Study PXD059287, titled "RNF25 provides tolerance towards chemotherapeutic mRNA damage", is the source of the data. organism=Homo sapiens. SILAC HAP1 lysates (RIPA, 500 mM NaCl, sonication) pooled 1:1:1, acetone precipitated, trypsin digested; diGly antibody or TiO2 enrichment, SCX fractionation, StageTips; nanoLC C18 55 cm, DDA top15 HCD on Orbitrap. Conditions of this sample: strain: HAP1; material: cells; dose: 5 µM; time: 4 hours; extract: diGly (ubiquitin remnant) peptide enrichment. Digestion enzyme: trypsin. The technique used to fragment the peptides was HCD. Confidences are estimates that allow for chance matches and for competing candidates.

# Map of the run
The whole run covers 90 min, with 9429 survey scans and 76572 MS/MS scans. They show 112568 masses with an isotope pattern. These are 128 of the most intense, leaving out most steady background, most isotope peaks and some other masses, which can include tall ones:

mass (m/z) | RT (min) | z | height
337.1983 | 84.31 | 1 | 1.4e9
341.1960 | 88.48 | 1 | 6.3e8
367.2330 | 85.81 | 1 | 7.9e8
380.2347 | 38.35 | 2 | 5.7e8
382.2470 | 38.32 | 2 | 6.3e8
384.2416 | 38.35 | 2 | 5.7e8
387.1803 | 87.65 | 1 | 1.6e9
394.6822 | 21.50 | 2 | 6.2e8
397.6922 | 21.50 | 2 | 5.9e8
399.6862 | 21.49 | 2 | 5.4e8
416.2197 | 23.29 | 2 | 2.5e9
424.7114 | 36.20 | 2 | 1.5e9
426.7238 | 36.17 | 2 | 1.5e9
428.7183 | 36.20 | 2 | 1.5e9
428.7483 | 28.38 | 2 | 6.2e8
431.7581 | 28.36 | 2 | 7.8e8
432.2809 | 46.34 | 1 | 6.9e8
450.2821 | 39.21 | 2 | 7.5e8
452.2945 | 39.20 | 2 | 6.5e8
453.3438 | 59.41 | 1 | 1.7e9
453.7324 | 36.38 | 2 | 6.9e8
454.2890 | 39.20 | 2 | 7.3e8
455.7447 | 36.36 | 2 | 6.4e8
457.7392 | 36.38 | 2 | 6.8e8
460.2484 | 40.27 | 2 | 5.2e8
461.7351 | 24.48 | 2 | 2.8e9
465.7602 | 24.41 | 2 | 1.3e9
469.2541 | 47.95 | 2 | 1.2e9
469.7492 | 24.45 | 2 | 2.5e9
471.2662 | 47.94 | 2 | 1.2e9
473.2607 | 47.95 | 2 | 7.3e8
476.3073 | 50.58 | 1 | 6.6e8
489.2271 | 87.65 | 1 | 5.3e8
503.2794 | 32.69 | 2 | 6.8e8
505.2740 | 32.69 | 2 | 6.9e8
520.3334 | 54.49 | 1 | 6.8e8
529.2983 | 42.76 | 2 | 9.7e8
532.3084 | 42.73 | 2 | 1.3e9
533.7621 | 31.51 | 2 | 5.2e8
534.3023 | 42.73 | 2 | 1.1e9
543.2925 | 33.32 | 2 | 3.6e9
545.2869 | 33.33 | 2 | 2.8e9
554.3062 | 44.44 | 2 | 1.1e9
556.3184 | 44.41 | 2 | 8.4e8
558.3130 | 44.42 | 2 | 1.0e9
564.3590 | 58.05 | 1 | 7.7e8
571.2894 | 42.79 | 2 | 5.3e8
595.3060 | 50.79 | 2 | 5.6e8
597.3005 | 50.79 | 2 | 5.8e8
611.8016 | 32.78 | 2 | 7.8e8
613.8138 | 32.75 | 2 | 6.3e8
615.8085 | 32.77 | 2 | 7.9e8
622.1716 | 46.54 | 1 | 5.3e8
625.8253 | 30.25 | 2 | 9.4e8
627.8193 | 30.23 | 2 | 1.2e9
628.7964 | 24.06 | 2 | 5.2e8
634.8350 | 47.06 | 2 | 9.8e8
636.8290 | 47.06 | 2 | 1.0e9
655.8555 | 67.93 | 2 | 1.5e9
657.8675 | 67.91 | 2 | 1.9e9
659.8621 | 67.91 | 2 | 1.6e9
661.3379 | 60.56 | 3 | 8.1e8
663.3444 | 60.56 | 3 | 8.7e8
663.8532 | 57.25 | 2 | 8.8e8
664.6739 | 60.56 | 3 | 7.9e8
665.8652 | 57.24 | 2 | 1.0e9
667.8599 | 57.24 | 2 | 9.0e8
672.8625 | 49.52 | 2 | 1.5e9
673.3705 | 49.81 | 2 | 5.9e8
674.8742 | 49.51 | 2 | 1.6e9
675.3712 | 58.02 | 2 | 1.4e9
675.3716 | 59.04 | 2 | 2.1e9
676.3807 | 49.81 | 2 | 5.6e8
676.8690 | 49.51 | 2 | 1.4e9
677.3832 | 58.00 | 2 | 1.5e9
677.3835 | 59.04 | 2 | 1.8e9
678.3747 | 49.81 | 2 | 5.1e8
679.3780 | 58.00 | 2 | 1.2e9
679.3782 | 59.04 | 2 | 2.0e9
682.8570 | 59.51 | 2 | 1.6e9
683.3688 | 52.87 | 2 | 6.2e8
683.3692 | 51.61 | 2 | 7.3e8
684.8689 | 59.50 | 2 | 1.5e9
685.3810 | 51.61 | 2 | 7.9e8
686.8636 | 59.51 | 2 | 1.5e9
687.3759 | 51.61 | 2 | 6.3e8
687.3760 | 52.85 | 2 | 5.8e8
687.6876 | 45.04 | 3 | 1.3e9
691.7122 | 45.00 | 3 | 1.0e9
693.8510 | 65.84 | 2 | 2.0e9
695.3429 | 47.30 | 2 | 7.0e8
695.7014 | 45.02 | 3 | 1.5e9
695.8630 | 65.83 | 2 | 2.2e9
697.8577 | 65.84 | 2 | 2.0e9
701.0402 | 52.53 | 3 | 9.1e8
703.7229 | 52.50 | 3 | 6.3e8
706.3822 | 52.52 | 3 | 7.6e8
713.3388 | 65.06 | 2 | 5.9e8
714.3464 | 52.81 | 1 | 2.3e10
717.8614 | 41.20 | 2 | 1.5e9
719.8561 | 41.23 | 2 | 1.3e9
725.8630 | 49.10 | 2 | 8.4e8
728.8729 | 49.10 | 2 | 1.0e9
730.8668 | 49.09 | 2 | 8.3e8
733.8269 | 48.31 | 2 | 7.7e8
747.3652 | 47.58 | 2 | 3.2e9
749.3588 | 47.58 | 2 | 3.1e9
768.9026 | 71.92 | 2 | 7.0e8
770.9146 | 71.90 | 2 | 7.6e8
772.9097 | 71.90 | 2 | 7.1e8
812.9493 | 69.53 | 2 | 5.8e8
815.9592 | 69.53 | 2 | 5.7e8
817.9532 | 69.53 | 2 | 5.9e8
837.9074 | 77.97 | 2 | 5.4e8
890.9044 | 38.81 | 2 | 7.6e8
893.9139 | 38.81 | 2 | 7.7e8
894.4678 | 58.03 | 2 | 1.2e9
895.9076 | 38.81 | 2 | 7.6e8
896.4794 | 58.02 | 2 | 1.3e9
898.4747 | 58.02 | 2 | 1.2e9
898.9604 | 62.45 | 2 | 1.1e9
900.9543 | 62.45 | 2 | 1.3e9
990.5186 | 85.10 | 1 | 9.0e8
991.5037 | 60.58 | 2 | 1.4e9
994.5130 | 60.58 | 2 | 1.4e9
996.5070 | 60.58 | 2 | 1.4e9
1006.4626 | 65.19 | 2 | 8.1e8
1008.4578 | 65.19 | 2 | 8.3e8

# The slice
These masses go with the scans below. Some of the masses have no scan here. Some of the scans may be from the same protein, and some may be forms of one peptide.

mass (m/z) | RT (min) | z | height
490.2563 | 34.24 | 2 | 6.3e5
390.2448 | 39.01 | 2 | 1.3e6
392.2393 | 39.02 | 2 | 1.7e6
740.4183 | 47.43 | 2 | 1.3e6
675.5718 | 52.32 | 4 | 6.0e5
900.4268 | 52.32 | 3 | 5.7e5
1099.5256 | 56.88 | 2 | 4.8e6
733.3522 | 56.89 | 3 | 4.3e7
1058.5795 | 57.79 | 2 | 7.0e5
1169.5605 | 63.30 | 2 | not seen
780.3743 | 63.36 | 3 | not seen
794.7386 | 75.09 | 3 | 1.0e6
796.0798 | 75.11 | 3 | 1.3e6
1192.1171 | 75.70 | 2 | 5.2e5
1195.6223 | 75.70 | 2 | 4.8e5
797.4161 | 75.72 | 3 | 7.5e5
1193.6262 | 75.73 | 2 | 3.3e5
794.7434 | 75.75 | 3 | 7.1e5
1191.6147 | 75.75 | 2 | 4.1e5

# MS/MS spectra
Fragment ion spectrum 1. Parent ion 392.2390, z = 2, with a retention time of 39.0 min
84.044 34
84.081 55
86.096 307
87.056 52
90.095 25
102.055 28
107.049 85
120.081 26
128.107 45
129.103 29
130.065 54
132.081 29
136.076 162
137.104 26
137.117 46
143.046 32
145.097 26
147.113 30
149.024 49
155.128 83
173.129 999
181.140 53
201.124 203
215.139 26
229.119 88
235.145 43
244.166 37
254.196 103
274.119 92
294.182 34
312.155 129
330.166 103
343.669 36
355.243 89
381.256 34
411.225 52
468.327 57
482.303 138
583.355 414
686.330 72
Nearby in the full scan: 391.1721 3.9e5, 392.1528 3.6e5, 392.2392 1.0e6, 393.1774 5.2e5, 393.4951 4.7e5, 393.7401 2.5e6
Top candidate: SIDLTVK(+8.01)
Estimated confidence: good
Not ruled out: SLDLTVK(+8.01) (speculative)
The sequence fits with Ile and with Leu.
Ions assigned (first sequence): 155.128 y1 | 254.196 y2 | 355.243 y3 | 468.327 y4 | 583.355 y5 | 201.124 b2 | 137.117 y1-H2O | 411.225 b4-H2O | 173.129 a2 | 215.139 int LT | 229.119 int ID | 312.155 int DLT-H2O | 330.166 int DLT | 86.096 imm(L/I)

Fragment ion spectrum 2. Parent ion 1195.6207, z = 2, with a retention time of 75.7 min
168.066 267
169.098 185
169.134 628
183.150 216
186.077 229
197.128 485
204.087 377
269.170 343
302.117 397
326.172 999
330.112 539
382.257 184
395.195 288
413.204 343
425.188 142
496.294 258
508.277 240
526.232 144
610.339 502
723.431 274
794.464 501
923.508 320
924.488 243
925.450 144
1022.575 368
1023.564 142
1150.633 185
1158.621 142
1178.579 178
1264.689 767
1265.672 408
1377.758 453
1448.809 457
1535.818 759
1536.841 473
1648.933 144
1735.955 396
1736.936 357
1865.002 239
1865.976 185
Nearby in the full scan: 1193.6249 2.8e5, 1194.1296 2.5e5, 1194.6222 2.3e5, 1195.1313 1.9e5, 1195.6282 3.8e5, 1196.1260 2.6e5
Top candidate: TC[+125.0477]PVESLSAINQVEALNNLNK[+8.0142]
Estimated confidence: good
Ions assigned: 269.170 y2 | 382.257 y3 | 496.294 y4 | 610.339 y5 | 723.431 y6 | 794.464 y7 | 923.508 y8 | 1022.575 y9 | 1150.633 y10 | 1264.689 y11 | 1377.758 y12 | 1448.809 y13 | 1535.818 y14 | 1648.933 y15 | 1735.955 y16 | 1865.002 y17 | 330.112 b2 | 526.232 b4 | 924.488 y17-NH3++ | 302.117 a2 | 169.134 int PV-CO | 197.128 int PV | 326.172 int PVE | 413.204 int PVES | 425.188 int C[+125.0477]PV

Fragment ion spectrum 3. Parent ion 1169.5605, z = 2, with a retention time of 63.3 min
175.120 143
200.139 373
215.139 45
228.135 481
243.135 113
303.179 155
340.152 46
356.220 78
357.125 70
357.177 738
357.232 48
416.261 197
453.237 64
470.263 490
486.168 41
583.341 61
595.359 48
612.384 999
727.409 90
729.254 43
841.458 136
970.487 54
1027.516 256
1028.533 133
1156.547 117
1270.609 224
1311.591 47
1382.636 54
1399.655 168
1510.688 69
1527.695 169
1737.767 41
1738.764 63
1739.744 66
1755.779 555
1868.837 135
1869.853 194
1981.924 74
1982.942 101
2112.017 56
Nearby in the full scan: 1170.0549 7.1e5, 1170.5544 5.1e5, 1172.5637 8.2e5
Top candidate: NIELIC[+125.0477]QENEGENDPVLQR
Estimated confidence: good
Ions assigned: 175.120 y1 | 303.179 y2 | 416.261 y3 | 612.384 y5 | 727.409 y6 | 841.458 y7 | 970.487 y8 | 1027.516 y9 | 1156.547 y10 | 1270.609 y11 | 1399.655 y12 | 1527.695 y13 | 1755.779 y14 | 1868.837 y15 | 1981.924 y16 | 228.135 b2 | 357.177 b3 | 470.263 b4 | 583.341 b5 | 1311.591 b10 | 595.359 y5-NH3 | 1382.636 y12-NH3 | 1510.688 y13-NH3 | 1737.767 y14-H2O | 1738.764 y14-NH3 | 340.152 b3-NH3 | 453.237 b4-NH3 | 200.139 a2 | 215.139 int IE-CO | 243.135 int IE | 356.220 int IEL | 357.125 int C[+125.0477]Q | 486.168 int C[+125.0477]QE | 1869.853 y15 isotope | 1982.942 y16 isotope

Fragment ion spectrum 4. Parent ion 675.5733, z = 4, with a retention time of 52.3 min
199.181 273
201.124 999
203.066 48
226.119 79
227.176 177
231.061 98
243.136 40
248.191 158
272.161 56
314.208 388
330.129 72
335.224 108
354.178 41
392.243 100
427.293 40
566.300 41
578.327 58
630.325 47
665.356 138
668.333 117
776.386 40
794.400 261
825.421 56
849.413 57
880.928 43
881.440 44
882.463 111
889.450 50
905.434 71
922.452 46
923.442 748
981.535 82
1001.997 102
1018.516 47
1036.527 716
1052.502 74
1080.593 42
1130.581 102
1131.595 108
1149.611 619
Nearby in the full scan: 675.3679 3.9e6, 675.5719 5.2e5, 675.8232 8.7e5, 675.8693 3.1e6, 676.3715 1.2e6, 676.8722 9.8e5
Top candidate: DDVFGYPQQFEDKPALSK(+114.04)TEDR
Estimated confidence: good
Ions assigned: 849.413 y6 | 1130.581 y9 | 825.421 y13++ | 889.450 y14++ | 1001.997 y16++ | 668.333 y16+++ | 231.061 b2 | 330.129 b3 | 880.928 y14-NH3++ | 203.066 a2

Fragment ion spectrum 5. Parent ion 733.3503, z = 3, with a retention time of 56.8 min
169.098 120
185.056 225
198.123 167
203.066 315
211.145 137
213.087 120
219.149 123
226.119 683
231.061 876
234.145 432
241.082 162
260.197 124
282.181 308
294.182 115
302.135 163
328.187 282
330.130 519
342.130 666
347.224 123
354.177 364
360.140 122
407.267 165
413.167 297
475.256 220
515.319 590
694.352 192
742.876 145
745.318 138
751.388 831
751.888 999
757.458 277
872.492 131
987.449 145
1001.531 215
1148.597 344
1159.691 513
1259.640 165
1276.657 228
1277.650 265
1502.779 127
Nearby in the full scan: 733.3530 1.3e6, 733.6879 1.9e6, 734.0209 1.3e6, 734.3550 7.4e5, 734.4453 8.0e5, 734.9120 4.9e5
Relative to scan 4, the neutral mass is about 501.24 Da lighter. Recurring here: that scan's b2 and b3. Shifted by that mass, divided by the ion's charge: that scan's y16++ to 751.388 (y12++ here).
Top candidate: DDVFGYPQQFEDK(+114.04)PALSK
Estimated confidence: firm
Ions assigned: 234.145 y2 | 515.319 y5 | 757.458 y6 | 872.492 y7 | 1001.531 y8 | 1148.597 y9 | 1276.657 y10 | 751.388 y12++ | 231.061 b2 | 330.130 b3 | 1259.640 y10-NH3 | 694.352 y11-NH3++ | 742.876 y12-NH3++ | 203.066 a2 | 302.135 a3 | 169.098 int PA | 198.123 int PQ-CO | 226.119 int PQ | 282.181 int PAL | 354.177 int PQQ | 745.318 int PQQFED | 751.888 y12++ isotope | 1277.650 y10 isotope

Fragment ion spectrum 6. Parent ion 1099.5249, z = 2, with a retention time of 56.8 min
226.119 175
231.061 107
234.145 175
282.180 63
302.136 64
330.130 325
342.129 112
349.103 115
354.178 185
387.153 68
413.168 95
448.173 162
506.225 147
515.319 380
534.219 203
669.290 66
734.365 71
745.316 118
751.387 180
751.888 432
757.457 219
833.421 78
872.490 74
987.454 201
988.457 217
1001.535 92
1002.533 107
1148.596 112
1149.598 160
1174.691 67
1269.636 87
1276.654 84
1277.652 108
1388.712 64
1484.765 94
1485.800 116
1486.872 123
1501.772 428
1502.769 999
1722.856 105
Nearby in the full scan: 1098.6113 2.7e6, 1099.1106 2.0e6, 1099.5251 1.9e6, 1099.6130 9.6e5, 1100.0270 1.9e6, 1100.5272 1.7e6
Same neutral mass as scan 5, in a different charge state and at about the same time. Shared peaks include that scan's y2, y5, y6, y7, y8, y9, y10 and y12++.
Top candidate: DDVFGYPQQFEDK(+114.04)PALSK
Estimated confidence: firm
Ions assigned: 234.145 y2 | 515.319 y5 | 757.457 y6 | 872.490 y7 | 1001.535 y8 | 1148.596 y9 | 1276.654 y10 | 1501.772 y12 | 751.387 y12++ | 231.061 b2 | 330.130 b3 | 534.219 b5 | 302.136 a3 | 506.225 a5 | 282.180 int PAL | 354.178 int PQQ | 745.316 int PQQFED | 1002.533 y8 isotope | 1277.652 y10 isotope

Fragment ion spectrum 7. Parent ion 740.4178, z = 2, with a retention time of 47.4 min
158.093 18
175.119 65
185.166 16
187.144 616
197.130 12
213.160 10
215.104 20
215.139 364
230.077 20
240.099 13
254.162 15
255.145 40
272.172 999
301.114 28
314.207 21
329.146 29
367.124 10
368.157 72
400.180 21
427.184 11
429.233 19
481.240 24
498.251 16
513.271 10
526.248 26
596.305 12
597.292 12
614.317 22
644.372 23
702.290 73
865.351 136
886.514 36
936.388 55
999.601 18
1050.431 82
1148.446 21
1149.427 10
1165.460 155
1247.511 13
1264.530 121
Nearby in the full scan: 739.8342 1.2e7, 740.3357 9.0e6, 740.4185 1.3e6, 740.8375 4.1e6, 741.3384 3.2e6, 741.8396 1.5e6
Top candidate: (-17.03)-QQQLLKLQQQK(+114.04)
Estimated confidence: tentative
Not ruled out: (-17.03)-QQQLLK(+114.04)LQQQK (speculative)
Positional isomers that this scan does not fully resolve.
Ions assigned (first sequence): 886.514 y6 | 999.601 y7 | 240.099 b2 | 368.157 b3 | 481.240 b4

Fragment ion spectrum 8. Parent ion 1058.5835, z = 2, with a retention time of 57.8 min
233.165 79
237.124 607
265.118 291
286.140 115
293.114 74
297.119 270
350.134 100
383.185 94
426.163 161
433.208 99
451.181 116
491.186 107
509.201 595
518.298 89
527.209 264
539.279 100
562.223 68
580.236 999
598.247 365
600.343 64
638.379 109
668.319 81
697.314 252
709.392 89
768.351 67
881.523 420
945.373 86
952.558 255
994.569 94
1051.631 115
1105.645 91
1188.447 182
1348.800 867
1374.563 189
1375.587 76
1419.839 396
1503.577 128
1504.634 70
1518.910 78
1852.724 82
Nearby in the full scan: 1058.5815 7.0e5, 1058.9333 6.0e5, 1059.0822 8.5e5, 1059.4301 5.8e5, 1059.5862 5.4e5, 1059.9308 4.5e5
Top candidate: (-17.03)-QGQETAVAPSLVAPALNKPK(+114.04)
Estimated confidence: tentative
Not ruled out: (-17.03)-QGQETAVAPSLVAPALNK(+114.04)PK (tentative)
Positional isomers that this scan does not fully resolve.
Ions assigned (first sequence): 600.343 y4 | 881.523 y7 | 952.558 y8 | 1051.631 y9 | 1348.800 y12 | 1419.839 y13 | 1518.910 y14 | 297.119 b3 | 426.163 b4 | 527.209 b5 | 598.247 b6 | 697.314 b7 | 768.351 b8 | 509.201 b5-H2O | 580.236 b6-H2O

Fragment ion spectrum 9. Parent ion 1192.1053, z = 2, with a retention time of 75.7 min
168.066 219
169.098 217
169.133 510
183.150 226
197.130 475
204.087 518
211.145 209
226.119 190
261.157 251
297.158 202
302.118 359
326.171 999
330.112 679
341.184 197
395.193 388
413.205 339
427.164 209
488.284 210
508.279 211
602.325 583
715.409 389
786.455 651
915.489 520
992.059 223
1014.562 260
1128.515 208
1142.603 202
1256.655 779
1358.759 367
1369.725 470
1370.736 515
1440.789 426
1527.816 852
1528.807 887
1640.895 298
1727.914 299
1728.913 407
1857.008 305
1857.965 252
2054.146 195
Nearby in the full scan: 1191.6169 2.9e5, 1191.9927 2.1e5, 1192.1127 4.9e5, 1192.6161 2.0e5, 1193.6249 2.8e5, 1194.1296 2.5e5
Top candidate: TC[+125.0477]PVESLSAINQVEALNNLNK isolated at M+1
Estimated confidence: good
Ions assigned: 261.157 y2 | 488.284 y4 | 602.325 y5 | 715.409 y6 | 786.455 y7 | 915.489 y8 | 1014.562 y9 | 1142.603 y10 | 1256.655 y11 | 1369.725 y12 | 1440.789 y13 | 1527.816 y14 | 1640.895 y15 | 1727.914 y16 | 1857.008 y17 | 330.112 b2 | 427.164 b3 | 302.118 a2 | 169.133 int PV-CO | 197.130 int PV | 326.171 int PVE | 413.205 int PVES | 1370.736 y12 isotope | 1528.807 y14 isotope | 1728.913 y16 isotope

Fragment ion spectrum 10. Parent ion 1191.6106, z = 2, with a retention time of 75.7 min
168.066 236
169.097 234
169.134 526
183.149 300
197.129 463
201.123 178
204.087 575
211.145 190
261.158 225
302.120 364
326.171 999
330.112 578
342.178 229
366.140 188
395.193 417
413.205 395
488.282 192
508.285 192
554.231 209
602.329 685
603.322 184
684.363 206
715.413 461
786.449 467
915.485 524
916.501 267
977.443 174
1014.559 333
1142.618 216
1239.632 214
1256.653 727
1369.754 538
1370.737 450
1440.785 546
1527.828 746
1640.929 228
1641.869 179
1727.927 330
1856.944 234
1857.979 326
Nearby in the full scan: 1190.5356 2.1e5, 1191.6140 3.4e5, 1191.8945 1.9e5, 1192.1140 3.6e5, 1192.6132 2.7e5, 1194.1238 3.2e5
Relative to scan 2, this peptide measures about 8.02 Da lighter. The peaks in common include that scan's b2. Shifted by that mass: scan 2's y2 to 261.158, y4 to 488.282, y5 to 602.329, y6 to 715.413, y7 to 786.449.
Top candidate: TC[+125.0477]PVESLSAINQVEALNNLNK
Estimated confidence: good
Ions assigned: 261.158 y2 | 488.282 y4 | 602.329 y5 | 715.413 y6 | 786.449 y7 | 915.485 y8 | 1014.559 y9 | 1142.618 y10 | 1256.653 y11 | 1369.754 y12 | 1440.785 y13 | 1527.828 y14 | 1640.929 y15 | 1727.927 y16 | 1856.944 y17 | 330.112 b2 | 1239.632 y11-NH3 | 302.120 a2 | 169.134 int PV-CO | 197.129 int PV | 201.123 int SL | 326.171 int PVE | 342.178 int NQV | 413.205 int PVES | 554.231 int C[+125.0477]PVE

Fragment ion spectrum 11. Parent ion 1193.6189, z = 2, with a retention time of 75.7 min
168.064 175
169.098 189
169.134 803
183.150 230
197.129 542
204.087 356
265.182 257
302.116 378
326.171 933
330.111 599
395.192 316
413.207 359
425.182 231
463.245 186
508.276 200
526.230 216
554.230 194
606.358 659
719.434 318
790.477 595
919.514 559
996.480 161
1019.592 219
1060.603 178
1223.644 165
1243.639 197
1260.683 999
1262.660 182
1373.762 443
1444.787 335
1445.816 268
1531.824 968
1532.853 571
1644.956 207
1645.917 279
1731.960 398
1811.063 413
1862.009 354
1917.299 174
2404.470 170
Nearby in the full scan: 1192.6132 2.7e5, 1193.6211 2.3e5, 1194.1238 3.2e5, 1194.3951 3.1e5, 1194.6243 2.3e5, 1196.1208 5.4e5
Against scan 10, the neutral mass is about 4.02 Da heavier. Shared peaks include that scan's b2. Moved by the same mass: that scan's y2 to 265.182, y5 to 606.358, y6 to 719.434, y7 to 790.477, y8 to 919.514.
Top candidate: TC[+125.0477]PVESLSAINQVEALNNLNK[+4.0251]
Estimated confidence: good
Ions assigned: 265.182 y2 | 606.358 y5 | 719.434 y6 | 790.477 y7 | 919.514 y8 | 1260.683 y11 | 1373.762 y12 | 1444.787 y13 | 1531.824 y14 | 1731.960 y16 | 330.111 b2 | 526.230 b4 | 1243.639 y11-NH3 | 302.116 a2 | 169.134 int PV-CO | 197.129 int PV | 326.171 int PVE | 425.182 int C[+125.0477]PV | 554.230 int C[+125.0477]PVE

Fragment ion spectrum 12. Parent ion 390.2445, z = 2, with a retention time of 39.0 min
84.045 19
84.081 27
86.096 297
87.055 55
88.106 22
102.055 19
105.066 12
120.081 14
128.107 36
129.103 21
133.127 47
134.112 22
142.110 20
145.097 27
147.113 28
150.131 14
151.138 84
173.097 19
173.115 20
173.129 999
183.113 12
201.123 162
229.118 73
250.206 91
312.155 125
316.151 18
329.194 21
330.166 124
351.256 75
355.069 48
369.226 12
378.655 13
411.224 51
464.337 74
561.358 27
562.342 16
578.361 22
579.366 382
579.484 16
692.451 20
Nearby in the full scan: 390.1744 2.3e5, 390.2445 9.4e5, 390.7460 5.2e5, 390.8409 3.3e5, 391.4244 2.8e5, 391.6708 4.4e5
Relative to scan 1, this peptide measures about 3.99 Da lighter. Recurring here: that scan's b2. Moved by the same mass: that scan's y1 to 151.138, y2 to 250.206, y3 to 351.256, y4 to 464.337, y5 to 579.366.
Top candidate: SIDLTVK(+4.03)
Estimated confidence: good
Not ruled out: SLDLTVK(+4.03) (speculative)
The sequence fits with Ile and with Leu.
Ions assigned (first sequence): 151.138 y1 | 250.206 y2 | 351.256 y3 | 464.337 y4 | 579.366 y5 | 692.451 y6 | 201.123 b2 | 316.151 b3 | 133.127 y1-H2O | 134.112 y1-NH3 | 561.358 y5-H2O | 562.342 y5-NH3 | 183.113 b2-H2O | 411.224 b4-H2O | 173.129 a2 | 229.118 int ID | 312.155 int DLT-H2O | 330.166 int DLT | 86.096 imm(L/I)

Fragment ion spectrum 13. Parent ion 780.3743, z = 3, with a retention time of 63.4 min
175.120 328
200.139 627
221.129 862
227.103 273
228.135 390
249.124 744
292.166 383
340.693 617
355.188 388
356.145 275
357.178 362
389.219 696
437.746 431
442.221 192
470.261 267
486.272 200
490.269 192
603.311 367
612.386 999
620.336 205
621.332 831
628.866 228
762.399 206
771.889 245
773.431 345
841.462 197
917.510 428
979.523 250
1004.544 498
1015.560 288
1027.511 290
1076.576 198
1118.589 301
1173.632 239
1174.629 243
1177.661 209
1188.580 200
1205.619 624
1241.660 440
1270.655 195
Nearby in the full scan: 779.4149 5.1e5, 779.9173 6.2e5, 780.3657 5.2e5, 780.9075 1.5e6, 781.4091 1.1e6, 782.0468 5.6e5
Top candidate: NIELIC[+125.0477]QENEGENDPVLQR isolated at M+1
Estimated confidence: good
Ions assigned: 175.120 y1 | 612.386 y5 | 841.462 y7 | 1027.511 y9 | 228.135 b2 | 357.178 b3 | 470.261 b4 | 200.139 a2

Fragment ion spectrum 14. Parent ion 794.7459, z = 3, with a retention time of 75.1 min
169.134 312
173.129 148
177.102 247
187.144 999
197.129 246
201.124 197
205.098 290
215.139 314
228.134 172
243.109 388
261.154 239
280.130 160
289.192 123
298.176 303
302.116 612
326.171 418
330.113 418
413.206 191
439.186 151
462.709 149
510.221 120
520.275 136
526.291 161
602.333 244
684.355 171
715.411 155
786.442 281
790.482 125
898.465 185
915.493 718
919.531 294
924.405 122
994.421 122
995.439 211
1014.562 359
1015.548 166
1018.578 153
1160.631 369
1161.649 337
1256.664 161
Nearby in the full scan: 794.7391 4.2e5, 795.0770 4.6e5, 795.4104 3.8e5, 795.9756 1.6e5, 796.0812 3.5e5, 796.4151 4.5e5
Same neutral mass as scan 10, in a different charge state. The peaks in common include scan 10's b2, y2, y5, y6, y7, y8, y9 and y11.
Top candidate: TC[+125.0477]PVESLSAINQVEALNNLNK
Estimated confidence: good
Ions assigned: 261.154 y2 | 602.333 y5 | 715.411 y6 | 786.442 y7 | 915.493 y8 | 1014.562 y9 | 1256.664 y11 | 330.113 b2 | 898.465 y8-NH3 | 302.116 a2 | 326.171 int PVE | 413.206 int PVES | 526.291 int PVESL

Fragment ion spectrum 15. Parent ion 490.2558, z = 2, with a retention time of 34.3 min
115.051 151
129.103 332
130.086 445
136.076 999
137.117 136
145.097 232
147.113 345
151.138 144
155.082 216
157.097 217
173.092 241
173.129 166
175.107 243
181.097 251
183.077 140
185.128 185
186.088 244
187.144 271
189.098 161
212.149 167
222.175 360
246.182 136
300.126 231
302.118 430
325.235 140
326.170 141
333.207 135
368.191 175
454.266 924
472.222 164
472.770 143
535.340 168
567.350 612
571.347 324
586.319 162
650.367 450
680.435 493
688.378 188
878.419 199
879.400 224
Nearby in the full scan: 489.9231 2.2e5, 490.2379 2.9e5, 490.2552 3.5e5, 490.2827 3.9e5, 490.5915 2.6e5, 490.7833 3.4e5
Top candidate: YQYAELGK(+8.01)
Estimated confidence: speculative
Ions assigned: 212.149 y2 | 325.235 y3 | 688.378 y6 | 137.117 y1-H2O | 136.076 imm(Y)

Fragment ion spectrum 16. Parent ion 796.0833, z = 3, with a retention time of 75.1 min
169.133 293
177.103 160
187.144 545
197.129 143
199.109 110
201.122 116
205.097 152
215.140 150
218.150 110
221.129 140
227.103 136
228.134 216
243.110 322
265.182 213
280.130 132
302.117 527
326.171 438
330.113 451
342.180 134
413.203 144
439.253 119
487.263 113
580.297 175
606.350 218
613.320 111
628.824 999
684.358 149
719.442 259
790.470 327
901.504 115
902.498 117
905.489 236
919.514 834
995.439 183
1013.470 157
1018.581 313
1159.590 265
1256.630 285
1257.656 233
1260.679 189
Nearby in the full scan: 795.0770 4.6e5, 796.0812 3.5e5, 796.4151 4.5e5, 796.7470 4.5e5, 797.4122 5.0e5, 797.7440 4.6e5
The same neutral mass as scan 11, in a different charge state. Recurring here: scan 11's b2, y2, y5, y6, y7, y8 and y11.
Top candidate: TC[+125.0477]PVESLSAINQVEALNNLNK[+4.0251]
Estimated confidence: good
Ions assigned: 265.182 y2 | 606.350 y5 | 719.442 y6 | 790.470 y7 | 919.514 y8 | 1018.581 y9 | 1260.679 y11 | 330.113 b2 | 1013.470 b9 | 901.504 y8-H2O | 902.498 y8-NH3 | 995.439 b9-H2O | 302.117 a2 | 326.171 int PVE | 342.180 int NQV | 413.203 int PVES | 613.320 int PVESLS

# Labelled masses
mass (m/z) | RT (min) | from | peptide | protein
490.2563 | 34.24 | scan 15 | YQYAELGK(+8.01) (only a guess) | USP9X (or a close relative), if the peptide is right
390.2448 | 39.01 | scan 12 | SIDLTVK(+4.03) | BIRC6 (or a close relative)
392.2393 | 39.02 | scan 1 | SIDLTVK(+8.01) | BIRC6 (or a close relative)
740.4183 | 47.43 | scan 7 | (-17.03)-QQQLLKLQQQK(+114.04) (site uncertain) | BIRC6
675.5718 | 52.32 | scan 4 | DDVFGYPQQFEDKPALSK(+114.04)TEDR | USP9X
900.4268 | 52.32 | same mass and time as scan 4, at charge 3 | DDVFGYPQQFEDKPALSK(+114.04)TEDR | USP9X
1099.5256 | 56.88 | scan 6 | DDVFGYPQQFEDK(+114.04)PALSK | USP9X
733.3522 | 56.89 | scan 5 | DDVFGYPQQFEDK(+114.04)PALSK | USP9X
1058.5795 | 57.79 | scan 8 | (-17.03)-QGQETAVAPSLVAPALNKPK(+114.04) (site uncertain) | MAPRE1
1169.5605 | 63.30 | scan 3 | NIELIC[+125.0477]QENEGENDPVLQR | MAPRE1
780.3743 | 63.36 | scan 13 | NIELIC[+125.0477]QENEGENDPVLQR isolated at M+1 | MAPRE1
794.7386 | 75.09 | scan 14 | TC[+125.0477]PVESLSAINQVEALNNLNK | BIRC6
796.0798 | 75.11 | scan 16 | TC[+125.0477]PVESLSAINQVEALNNLNK[+4.0251] | BIRC6
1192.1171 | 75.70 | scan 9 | TC[+125.0477]PVESLSAINQVEALNNLNK isolated at M+1 | BIRC6
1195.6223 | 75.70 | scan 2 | TC[+125.0477]PVESLSAINQVEALNNLNK[+8.0142] | BIRC6
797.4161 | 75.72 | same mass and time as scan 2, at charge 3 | TC[+125.0477]PVESLSAINQVEALNNLNK[+8.0142] | BIRC6
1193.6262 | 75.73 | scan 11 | TC[+125.0477]PVESLSAINQVEALNNLNK[+4.0251] | BIRC6
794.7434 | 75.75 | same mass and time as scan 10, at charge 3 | TC[+125.0477]PVESLSAINQVEALNNLNK | BIRC6
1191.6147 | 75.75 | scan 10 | TC[+125.0477]PVESLSAINQVEALNNLNK | BIRC6

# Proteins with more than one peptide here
- Scans 1, 2, 7, 9, 10, 11, 12, 14 and 16: 3 peptides of Dual E2 ubiquitin-conjugating enzyme/E3 ubiquitin-protein ligase BIRC6 (BIRC6, Q9NR09). These scans cover residues 751-771, 1638-1648 and 4001-4007 of its 4857 residues. 1 of the peptides could also come from a close relative.
- Scans 3, 8 and 13: 2 peptides of Microtubule-associated protein RP/EB family member 1 (MAPRE1, Q15691). These scans cover residues 131-150 and 223-241 of its 268 residues.
- Scans 4, 5 and 6: 2 peptides of Ubiquitin carboxyl-terminal hydrolase 9X (USP9X, Q93008). These scans cover residues 1615-1636 of its 2554 residues. Scan 15 may belong here too.